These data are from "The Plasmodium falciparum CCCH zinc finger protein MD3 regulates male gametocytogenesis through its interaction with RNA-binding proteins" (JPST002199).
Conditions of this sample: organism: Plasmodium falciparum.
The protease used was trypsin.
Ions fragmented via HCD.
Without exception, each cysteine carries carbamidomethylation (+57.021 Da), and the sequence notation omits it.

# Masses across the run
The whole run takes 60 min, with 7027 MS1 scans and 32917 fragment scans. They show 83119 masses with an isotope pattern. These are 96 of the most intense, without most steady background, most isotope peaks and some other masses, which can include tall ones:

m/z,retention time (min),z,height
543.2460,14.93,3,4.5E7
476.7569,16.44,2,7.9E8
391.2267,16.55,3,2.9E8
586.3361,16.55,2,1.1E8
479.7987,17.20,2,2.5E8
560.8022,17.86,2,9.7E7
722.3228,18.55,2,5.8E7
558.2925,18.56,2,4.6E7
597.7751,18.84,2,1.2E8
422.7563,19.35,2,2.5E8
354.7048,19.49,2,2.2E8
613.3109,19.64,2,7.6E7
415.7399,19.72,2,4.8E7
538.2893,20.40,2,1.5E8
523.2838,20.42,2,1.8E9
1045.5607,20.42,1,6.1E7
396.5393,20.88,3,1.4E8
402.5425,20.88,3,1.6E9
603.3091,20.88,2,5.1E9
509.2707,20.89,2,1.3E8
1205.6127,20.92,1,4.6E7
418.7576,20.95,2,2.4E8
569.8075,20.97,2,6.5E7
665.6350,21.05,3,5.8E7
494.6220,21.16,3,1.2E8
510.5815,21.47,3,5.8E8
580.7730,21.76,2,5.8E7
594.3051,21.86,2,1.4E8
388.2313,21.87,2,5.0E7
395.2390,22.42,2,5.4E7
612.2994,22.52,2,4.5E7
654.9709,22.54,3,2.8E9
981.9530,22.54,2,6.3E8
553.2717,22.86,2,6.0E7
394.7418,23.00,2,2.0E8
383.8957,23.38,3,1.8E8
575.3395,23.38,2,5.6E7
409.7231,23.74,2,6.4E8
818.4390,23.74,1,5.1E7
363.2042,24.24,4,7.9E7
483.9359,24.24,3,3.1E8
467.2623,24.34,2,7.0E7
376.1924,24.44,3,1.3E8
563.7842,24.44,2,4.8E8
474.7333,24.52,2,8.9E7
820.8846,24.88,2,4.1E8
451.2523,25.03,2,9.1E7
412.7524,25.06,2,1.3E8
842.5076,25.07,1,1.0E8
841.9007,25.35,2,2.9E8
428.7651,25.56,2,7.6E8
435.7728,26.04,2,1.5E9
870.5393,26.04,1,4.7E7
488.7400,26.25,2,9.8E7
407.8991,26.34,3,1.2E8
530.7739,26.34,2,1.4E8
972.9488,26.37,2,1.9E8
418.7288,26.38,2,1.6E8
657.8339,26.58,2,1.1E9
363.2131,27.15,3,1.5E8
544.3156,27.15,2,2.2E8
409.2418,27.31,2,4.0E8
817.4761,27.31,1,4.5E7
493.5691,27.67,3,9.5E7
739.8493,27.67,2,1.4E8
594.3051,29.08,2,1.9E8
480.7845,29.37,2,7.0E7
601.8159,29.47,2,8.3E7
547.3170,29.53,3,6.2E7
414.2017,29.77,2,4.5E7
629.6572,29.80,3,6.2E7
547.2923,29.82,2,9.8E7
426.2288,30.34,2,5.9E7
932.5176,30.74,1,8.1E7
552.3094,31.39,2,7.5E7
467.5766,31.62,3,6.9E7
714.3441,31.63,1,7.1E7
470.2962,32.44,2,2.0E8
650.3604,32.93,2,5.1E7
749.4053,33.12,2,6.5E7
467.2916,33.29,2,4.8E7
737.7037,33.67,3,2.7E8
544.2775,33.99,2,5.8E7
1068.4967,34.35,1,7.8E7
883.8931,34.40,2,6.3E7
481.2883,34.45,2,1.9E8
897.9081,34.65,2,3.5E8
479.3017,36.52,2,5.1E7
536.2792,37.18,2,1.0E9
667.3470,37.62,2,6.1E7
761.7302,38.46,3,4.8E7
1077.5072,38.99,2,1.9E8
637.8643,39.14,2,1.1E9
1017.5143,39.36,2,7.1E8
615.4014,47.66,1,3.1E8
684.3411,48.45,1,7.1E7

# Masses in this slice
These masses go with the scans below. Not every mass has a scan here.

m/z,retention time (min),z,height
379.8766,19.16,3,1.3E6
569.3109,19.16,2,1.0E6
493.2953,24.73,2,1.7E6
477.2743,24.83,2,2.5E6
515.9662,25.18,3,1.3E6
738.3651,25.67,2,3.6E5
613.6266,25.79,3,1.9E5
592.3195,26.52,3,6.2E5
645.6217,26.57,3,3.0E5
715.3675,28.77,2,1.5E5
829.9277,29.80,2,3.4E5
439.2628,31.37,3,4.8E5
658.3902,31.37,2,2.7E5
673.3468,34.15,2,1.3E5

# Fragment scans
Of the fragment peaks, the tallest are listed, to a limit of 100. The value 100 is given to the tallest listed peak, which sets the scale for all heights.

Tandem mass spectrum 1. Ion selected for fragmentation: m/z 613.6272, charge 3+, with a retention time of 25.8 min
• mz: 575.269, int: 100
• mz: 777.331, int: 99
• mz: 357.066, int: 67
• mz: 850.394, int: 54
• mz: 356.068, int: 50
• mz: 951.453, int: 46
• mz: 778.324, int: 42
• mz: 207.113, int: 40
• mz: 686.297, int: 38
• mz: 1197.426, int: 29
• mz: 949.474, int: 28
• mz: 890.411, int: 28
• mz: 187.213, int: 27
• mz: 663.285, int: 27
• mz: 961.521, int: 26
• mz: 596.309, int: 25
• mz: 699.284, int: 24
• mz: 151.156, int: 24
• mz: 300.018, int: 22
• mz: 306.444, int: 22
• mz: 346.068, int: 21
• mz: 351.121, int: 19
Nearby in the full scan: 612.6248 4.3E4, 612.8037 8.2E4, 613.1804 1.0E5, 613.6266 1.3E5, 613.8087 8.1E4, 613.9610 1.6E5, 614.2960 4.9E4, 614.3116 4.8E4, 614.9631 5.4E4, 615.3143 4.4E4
Assignment: NRYDNNLVFQPSDEK
Match confidence: 0.90
Annotation: 575.269 is y5; 663.285 is b5; 686.297 is y6-NH3; 777.331 is b6; 850.394 is y7; 890.411 is b7

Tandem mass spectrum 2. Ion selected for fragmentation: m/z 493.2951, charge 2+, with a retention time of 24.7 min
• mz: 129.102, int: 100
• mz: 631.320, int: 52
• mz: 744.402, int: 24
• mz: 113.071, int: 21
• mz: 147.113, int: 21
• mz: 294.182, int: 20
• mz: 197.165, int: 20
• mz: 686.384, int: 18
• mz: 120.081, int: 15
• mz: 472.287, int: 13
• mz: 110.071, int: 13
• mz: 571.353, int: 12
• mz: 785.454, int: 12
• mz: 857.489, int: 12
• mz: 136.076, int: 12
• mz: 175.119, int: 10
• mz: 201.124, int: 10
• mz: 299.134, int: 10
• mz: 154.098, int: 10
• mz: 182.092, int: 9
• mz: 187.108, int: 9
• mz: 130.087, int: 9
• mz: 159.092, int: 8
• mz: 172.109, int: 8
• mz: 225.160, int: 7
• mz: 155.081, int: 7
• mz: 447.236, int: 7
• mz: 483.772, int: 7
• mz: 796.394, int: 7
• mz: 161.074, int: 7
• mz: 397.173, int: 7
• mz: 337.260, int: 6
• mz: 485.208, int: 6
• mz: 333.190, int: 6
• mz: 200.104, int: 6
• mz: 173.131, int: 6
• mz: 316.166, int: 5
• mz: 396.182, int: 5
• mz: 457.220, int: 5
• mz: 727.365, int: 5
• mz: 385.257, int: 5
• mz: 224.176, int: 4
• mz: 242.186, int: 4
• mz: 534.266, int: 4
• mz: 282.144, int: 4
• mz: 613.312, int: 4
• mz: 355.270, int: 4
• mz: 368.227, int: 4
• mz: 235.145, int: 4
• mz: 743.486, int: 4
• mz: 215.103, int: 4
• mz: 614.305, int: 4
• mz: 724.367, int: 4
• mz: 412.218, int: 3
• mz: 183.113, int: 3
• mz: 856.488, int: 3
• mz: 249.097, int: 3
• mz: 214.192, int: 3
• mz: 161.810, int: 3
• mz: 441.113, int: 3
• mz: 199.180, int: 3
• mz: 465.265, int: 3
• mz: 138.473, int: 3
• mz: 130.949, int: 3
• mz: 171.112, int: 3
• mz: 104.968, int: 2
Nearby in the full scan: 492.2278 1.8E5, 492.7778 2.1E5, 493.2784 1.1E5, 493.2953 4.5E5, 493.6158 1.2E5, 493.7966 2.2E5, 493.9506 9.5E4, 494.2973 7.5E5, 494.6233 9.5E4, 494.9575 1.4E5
Assignment: KLLPSNWK
Match confidence: 0.99
Annotation: 129.102 is y1-H2O; 130.087 is y1-NH3; 147.113 is y1; 159.092 is immonium W; 214.192 is a2; 224.176 is b2-H2O; 225.160 is b2-NH3; 242.186 is b2; 299.134 is internal PSN; 316.166 is y5++; 333.190 is y2; 337.260 is b3-H2O; 355.270 is b3; 412.218 is internal LPSN; 447.236 is y3; 534.266 is y4; 613.312 is y5-H2O; 631.320 is y5; 744.402 is y6; 857.489 is y7

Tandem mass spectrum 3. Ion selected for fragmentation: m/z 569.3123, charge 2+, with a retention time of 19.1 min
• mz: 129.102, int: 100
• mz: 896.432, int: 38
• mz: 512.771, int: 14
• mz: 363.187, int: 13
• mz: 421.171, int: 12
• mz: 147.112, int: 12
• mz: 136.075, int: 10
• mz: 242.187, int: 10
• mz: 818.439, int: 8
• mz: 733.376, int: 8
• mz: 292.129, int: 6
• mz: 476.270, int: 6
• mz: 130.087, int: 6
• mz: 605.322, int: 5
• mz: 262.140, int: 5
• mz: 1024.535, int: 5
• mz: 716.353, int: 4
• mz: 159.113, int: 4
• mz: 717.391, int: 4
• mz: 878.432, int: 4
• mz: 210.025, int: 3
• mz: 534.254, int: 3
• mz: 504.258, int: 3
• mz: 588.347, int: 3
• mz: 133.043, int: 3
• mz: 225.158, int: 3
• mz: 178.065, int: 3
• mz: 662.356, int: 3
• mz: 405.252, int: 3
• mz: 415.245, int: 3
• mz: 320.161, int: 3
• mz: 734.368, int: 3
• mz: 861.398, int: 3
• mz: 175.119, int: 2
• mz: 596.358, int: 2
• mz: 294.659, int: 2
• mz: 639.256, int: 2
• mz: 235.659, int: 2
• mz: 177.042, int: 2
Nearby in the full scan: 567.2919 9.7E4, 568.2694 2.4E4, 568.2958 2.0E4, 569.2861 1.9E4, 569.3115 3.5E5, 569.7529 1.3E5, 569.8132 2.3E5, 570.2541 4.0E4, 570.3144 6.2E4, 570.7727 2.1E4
Assignment: IKYQEITDK
Match confidence: 0.99
Annotation: 129.102 is y1-H2O; 130.087 is y1-NH3; 136.075 is immonium Y; 147.112 is y1; 225.158 is b2-NH3; 242.187 is b2; 262.140 is y2; 292.129 is internal YQ; 363.187 is y3; 405.252 is b3; 421.171 is internal YQE; 476.270 is y4; 504.258 is y8-NH3++; 512.771 is y8++; 534.254 is internal YQEI; 605.322 is y5; 662.356 is b5; 716.353 is y6-NH3; 733.376 is y6; 878.432 is y7-H2O; 896.432 is y7; 1024.535 is y8

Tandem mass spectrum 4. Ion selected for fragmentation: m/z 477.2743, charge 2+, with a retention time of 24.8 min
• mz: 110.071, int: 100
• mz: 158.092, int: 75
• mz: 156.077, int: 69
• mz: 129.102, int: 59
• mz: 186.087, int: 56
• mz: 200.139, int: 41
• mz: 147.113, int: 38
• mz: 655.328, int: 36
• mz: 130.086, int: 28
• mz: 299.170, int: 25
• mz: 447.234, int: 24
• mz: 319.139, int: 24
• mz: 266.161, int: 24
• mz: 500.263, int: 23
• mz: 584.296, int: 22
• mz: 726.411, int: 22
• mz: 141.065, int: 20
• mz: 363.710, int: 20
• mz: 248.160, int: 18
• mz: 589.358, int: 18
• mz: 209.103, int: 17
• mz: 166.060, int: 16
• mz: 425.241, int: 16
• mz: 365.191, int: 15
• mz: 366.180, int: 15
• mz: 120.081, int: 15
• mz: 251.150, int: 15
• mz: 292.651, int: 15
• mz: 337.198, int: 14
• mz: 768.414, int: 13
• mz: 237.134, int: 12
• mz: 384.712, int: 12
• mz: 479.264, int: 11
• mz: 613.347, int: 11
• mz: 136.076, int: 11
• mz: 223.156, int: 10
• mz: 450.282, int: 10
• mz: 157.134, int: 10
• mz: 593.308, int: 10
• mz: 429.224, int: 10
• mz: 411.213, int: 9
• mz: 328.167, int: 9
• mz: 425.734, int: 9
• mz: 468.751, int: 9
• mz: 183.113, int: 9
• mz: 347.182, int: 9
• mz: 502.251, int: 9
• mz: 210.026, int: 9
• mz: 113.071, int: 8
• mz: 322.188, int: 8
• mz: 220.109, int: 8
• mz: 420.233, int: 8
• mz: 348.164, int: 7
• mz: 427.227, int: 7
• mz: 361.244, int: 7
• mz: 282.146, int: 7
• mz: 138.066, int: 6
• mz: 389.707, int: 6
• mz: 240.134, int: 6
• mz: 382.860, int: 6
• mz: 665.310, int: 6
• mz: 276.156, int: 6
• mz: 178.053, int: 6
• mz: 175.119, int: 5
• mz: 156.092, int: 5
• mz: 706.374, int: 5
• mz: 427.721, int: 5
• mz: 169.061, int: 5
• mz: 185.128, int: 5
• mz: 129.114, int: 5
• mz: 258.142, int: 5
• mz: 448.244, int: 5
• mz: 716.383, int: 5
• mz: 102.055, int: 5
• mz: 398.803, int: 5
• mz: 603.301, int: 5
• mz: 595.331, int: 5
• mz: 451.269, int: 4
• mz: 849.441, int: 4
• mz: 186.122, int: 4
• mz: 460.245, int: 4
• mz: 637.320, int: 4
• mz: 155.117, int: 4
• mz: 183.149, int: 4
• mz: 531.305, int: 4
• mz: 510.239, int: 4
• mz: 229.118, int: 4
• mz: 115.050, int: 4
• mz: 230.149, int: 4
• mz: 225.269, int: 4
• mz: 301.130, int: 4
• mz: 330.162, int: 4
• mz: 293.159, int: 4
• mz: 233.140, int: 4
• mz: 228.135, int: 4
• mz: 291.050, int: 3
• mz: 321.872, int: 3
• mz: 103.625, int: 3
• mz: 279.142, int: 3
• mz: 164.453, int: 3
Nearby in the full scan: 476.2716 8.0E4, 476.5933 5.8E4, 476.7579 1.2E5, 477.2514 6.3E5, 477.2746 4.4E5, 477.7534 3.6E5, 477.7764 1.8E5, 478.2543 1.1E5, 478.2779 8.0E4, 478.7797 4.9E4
Assignment: NLHIDITK
Match confidence: 0.90
Annotation: 110.071 is immonium H; 129.102 is y1-H2O; 130.086 is y1-NH3; 147.113 is y1; 200.139 is a2; 228.135 is b2; 230.149 is y2-H2O; 248.160 is y2; 337.198 is a3; 347.182 is b3-H2O; 348.164 is b3-NH3; 361.244 is y3; 363.710 is y6++; 365.191 is b3; 479.264 is internal LHID; 589.358 is y5; 593.308 is b5; 726.411 is y6

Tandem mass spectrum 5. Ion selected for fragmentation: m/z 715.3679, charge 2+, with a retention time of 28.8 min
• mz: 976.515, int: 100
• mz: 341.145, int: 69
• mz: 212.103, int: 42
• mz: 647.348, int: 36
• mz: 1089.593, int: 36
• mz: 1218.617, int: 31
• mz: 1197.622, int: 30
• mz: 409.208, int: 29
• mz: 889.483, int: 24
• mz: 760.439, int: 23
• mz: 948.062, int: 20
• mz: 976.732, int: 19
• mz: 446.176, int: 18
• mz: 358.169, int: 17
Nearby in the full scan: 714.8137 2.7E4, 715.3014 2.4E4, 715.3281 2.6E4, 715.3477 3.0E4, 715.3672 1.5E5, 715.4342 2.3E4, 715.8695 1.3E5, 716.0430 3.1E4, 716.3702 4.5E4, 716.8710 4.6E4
Assignment: PNEISEISLANSR
Match confidence: 0.99
Annotation: 212.103 is b2; 341.145 is b3; 647.348 is y6; 760.439 is y7; 889.483 is y8; 976.515 is y9; 1089.593 is y10; 1218.617 is y11

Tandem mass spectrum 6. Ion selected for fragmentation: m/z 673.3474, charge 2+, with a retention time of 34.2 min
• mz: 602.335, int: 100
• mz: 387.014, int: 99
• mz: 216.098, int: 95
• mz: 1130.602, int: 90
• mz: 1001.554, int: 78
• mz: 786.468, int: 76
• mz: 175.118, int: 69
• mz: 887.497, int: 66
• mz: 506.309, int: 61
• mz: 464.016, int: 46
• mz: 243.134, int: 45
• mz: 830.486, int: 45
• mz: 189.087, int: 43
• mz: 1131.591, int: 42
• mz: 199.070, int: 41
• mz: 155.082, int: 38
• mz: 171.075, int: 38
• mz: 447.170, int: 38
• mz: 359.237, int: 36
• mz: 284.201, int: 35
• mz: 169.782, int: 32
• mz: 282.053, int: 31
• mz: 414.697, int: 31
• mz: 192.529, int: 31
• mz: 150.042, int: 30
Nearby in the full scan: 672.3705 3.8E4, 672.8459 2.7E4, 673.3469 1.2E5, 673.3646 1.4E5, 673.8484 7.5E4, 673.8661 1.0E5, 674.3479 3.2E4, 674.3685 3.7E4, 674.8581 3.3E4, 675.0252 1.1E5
Assignment: SQENGPNIFALR
Match confidence: 0.99
Annotation: 155.082 is internal GP; 175.118 is y1; 199.070 is b2-NH3; 216.098 is b2; 359.237 is y3; 506.309 is y4; 830.486 is y7; 887.497 is y8; 1001.554 is y9; 1130.602 is y10

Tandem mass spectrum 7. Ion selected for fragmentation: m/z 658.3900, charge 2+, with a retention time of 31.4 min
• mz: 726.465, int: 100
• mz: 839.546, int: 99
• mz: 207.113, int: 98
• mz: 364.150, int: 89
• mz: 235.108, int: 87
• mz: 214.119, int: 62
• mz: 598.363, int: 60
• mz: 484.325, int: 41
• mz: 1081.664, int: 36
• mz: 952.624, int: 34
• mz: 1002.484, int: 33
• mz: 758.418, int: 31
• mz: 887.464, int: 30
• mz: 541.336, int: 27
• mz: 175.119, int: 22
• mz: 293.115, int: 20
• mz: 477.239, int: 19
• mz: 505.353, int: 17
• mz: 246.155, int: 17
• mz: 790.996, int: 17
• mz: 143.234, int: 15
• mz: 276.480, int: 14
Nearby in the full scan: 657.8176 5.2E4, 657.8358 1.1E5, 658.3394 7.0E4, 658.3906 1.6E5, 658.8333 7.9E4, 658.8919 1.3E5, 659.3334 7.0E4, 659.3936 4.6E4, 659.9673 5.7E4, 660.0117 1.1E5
Assignment: AYEILKNPVLR
Match confidence: 0.99
Annotation: 175.119 is y1; 207.113 is a2; 235.108 is b2; 293.115 is internal YE; 364.150 is b3; 477.239 is b4; 484.325 is y4; 541.336 is y9++; 598.363 is y5; 726.465 is y6; 839.546 is y7; 952.624 is y8; 1081.664 is y9

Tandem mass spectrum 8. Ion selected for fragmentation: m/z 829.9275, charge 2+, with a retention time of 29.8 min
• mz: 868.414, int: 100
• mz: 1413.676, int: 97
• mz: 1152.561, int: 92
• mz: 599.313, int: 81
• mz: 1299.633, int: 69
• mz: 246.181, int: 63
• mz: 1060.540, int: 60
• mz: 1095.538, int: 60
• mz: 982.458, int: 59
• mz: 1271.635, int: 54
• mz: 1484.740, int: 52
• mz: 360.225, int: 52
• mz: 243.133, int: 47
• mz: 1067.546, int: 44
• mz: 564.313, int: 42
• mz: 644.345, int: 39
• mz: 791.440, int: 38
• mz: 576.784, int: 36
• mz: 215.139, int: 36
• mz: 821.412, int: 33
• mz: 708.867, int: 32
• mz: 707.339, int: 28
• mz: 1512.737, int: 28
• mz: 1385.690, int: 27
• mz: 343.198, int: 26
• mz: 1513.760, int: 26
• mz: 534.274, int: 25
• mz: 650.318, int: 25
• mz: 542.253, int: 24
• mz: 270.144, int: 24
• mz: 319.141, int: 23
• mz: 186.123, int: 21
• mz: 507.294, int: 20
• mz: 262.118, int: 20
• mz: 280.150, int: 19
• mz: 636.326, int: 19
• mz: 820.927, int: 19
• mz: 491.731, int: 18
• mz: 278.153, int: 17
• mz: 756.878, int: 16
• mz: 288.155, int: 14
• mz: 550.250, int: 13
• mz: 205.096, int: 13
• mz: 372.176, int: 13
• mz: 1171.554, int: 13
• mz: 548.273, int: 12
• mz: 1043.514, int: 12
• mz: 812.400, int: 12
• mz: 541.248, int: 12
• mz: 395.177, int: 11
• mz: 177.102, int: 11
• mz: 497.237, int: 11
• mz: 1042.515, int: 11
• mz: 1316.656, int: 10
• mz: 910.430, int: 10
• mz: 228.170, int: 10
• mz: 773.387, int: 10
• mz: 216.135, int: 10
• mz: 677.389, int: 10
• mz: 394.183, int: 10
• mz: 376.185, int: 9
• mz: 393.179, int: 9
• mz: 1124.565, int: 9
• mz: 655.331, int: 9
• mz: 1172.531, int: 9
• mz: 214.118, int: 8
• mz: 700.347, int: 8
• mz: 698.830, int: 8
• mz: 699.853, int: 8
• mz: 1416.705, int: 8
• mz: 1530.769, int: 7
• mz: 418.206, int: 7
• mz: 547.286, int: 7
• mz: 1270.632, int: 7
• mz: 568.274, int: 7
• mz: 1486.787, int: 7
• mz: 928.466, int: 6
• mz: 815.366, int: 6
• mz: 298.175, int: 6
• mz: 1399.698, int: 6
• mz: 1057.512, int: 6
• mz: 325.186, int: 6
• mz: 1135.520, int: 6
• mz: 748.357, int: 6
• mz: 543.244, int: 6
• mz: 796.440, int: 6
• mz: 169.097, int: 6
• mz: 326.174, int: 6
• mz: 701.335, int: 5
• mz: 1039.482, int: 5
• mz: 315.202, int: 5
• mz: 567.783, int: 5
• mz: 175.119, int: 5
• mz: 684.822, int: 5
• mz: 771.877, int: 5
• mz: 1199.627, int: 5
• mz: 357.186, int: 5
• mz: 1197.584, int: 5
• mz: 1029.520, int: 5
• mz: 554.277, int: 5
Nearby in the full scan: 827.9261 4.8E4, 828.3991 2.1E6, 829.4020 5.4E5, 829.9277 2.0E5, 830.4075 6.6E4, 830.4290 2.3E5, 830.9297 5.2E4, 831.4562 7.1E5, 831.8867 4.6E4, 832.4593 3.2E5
Assignment: LEEARPGDNIGFNVK
Match confidence: 0.99
Annotation: 177.102 is internal GF-CO; 186.123 is internal NV-CO; 205.096 is internal GF; 214.118 is internal NV; 215.139 is a2; 228.170 is y2-H2O; 243.133 is b2; 246.181 is y2; 262.118 is internal FN; 319.141 is internal GFN; 343.198 is y3-NH3; 357.186 is internal EAR; 360.225 is y3; 372.176 is b3; 418.206 is internal GFNV; 491.731 is b9++; 497.237 is internal PGDNI; 507.294 is y4; 547.286 is y5-NH3; 548.273 is b10++; 564.313 is y5; 567.783 is b11-H2O++; 568.274 is b11-NH3++; 576.784 is b11++; 599.313 is b5; 644.345 is y12++; 650.318 is b12++; 677.389 is y6; 698.830 is b13-NH3++; 699.853 is y13-H2O++; 700.347 is y13-NH3++; 707.339 is b13++; 708.867 is y13++; 748.357 is b14-NH3++; 756.878 is b14++; 773.387 is y14++; 791.440 is y7; 820.927 is precursor-H2O++; 821.412 is precursor-NH3++; 868.414 is b8; 982.458 is b9; 1043.514 is y10-NH3; 1060.540 is y10; 1067.546 is a10; 1095.538 is b10; 1124.565 is a11; 1152.561 is b11; 1199.627 is y11-NH3; 1271.635 is a12; 1299.633 is b12; 1399.698 is y13-NH3; 1413.676 is b13; 1416.705 is y13; 1484.740 is a14; 1512.737 is b14

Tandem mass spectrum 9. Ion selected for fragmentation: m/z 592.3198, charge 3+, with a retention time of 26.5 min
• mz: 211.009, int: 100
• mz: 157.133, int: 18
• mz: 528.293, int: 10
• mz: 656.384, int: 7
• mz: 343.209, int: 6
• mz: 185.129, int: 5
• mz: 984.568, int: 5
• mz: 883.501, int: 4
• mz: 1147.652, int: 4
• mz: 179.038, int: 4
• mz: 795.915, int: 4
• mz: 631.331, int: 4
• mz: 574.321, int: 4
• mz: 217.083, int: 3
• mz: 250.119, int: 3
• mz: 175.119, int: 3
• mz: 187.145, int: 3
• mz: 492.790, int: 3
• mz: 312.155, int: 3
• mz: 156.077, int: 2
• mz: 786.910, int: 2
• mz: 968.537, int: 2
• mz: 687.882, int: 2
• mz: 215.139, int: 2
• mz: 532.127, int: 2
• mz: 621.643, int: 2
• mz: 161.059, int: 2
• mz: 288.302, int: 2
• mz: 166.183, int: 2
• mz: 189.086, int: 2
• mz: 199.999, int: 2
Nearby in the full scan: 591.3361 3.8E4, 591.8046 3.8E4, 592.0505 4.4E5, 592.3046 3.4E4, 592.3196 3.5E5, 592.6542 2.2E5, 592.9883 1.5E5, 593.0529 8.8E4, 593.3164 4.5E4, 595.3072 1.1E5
Assignment: ALDTLNYTNIKGQPAR
Match confidence: 0.99
Annotation: 157.133 is a2; 175.119 is y1; 185.129 is b2; 343.209 is y3; 492.790 is y9++; 528.293 is y5; 574.321 is y10++; 631.331 is y11++; 656.384 is y6; 687.882 is y12++; 786.910 is y14-H2O++; 795.915 is y14++; 883.501 is y8; 984.568 is y9

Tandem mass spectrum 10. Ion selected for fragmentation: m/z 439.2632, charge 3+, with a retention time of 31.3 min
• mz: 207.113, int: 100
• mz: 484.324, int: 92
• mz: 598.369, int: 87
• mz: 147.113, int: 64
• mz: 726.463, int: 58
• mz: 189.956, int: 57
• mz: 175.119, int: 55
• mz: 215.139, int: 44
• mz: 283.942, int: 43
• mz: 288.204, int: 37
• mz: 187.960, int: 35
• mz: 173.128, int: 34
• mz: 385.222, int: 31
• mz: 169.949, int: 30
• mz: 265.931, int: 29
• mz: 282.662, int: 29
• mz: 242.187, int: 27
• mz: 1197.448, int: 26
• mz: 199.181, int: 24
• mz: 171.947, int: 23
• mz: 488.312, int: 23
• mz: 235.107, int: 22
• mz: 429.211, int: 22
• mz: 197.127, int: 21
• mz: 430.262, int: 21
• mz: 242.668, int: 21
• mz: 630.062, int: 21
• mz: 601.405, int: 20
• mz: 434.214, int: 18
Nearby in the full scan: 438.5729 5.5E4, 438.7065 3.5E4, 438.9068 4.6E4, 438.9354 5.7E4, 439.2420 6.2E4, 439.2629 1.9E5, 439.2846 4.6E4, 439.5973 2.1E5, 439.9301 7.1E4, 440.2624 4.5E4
The same neutral mass as scan 7, at another charge and at about the same time. Recurring here: scan 7's b2, y1, y4, y5 and y6.
Assignment: AYEILKNPVLR
Match confidence: 0.99
Annotation: 175.119 is y1; 197.127 is internal PV; 207.113 is a2; 235.107 is b2; 242.187 is internal LK; 242.668 is y4++; 288.204 is y2; 484.324 is y4; 598.369 is y5; 726.463 is y6

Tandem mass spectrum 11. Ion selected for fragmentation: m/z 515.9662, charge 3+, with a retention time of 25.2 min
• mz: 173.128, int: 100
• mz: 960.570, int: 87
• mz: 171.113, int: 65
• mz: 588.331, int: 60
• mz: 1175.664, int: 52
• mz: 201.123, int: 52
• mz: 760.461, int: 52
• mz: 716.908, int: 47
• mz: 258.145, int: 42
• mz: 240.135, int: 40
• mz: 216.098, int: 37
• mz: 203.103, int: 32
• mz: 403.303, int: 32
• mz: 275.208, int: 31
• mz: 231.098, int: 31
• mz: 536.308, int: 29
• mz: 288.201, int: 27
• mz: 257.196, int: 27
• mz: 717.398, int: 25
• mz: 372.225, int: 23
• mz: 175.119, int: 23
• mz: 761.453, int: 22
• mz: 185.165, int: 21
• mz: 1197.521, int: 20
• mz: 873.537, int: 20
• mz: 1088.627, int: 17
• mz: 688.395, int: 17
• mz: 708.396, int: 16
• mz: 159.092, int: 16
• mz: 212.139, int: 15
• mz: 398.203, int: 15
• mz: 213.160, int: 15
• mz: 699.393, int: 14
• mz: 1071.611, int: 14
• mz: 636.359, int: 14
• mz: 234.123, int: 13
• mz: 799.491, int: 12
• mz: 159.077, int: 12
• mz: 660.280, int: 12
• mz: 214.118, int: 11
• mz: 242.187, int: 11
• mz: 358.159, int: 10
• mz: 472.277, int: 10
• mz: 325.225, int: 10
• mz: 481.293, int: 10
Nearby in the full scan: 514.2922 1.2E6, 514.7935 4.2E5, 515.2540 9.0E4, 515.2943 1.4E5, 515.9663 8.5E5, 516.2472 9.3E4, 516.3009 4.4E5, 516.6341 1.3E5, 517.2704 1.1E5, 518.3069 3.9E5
Assignment: LGSISQSIDEIKKK
Match confidence: 0.99
Annotation: 171.113 is b2; 173.128 is internal SI-CO; 201.123 is internal SI; 216.098 is internal SQ; 240.135 is b3-H2O; 242.187 is internal IK; 257.196 is y2-H2O; 258.145 is b3; 275.208 is y2; 358.159 is internal IDE; 372.225 is y6-NH3++; 403.303 is y3; 472.277 is y8-NH3++; 536.308 is y9-NH3++; 588.331 is y10++; 636.359 is y11-NH3++; 688.395 is y12++; 708.396 is y13-NH3++; 716.908 is y13++; 760.461 is y6; 873.537 is y7; 960.570 is y8; 1071.611 is y9-NH3; 1088.627 is y9; 1175.664 is y10

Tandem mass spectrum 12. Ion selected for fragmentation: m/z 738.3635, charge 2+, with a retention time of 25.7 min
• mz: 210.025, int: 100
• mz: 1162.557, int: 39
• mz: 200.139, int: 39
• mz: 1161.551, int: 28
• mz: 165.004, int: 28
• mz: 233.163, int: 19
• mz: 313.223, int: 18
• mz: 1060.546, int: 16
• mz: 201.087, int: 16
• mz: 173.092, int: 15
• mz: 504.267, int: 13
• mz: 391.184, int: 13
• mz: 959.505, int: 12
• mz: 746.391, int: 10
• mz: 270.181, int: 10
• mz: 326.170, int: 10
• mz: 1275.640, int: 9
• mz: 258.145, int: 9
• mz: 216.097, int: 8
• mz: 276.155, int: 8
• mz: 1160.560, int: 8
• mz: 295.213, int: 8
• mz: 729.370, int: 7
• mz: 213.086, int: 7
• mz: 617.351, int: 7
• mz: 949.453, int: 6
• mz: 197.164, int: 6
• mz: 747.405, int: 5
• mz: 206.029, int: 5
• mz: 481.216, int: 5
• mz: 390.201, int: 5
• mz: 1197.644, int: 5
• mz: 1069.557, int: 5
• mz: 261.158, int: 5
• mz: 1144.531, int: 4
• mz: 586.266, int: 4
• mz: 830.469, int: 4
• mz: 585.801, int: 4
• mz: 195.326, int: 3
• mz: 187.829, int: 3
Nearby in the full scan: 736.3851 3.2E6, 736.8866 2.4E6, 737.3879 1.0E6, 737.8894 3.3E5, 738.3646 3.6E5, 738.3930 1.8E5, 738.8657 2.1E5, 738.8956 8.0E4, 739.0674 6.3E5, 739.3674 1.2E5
Assignment: AESQTNVEILDEK
Match confidence: 0.99
Annotation: 173.092 is a2; 201.087 is b2; 258.145 is y2-H2O; 276.155 is y2; 391.184 is y3; 504.267 is y4; 585.801 is y10-H2O++; 617.351 is y5; 746.391 is y6; 959.505 is y8; 1060.546 is y9; 1275.640 is y11

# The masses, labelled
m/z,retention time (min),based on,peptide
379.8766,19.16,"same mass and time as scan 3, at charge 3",IKYQEITDK
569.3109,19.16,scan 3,IKYQEITDK
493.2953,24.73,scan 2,KLLPSNWK
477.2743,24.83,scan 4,NLHIDITK
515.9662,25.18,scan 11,LGSISQSIDEIKKK
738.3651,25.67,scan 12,AESQTNVEILDEK
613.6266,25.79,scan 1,NRYDNNLVFQPSDEK
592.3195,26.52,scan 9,ALDTLNYTNIKGQPAR
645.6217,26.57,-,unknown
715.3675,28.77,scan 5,PNEISEISLANSR
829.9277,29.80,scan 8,LEEARPGDNIGFNVK
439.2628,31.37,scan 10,AYEILKNPVLR
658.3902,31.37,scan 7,AYEILKNPVLR
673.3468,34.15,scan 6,SQENGPNIFALR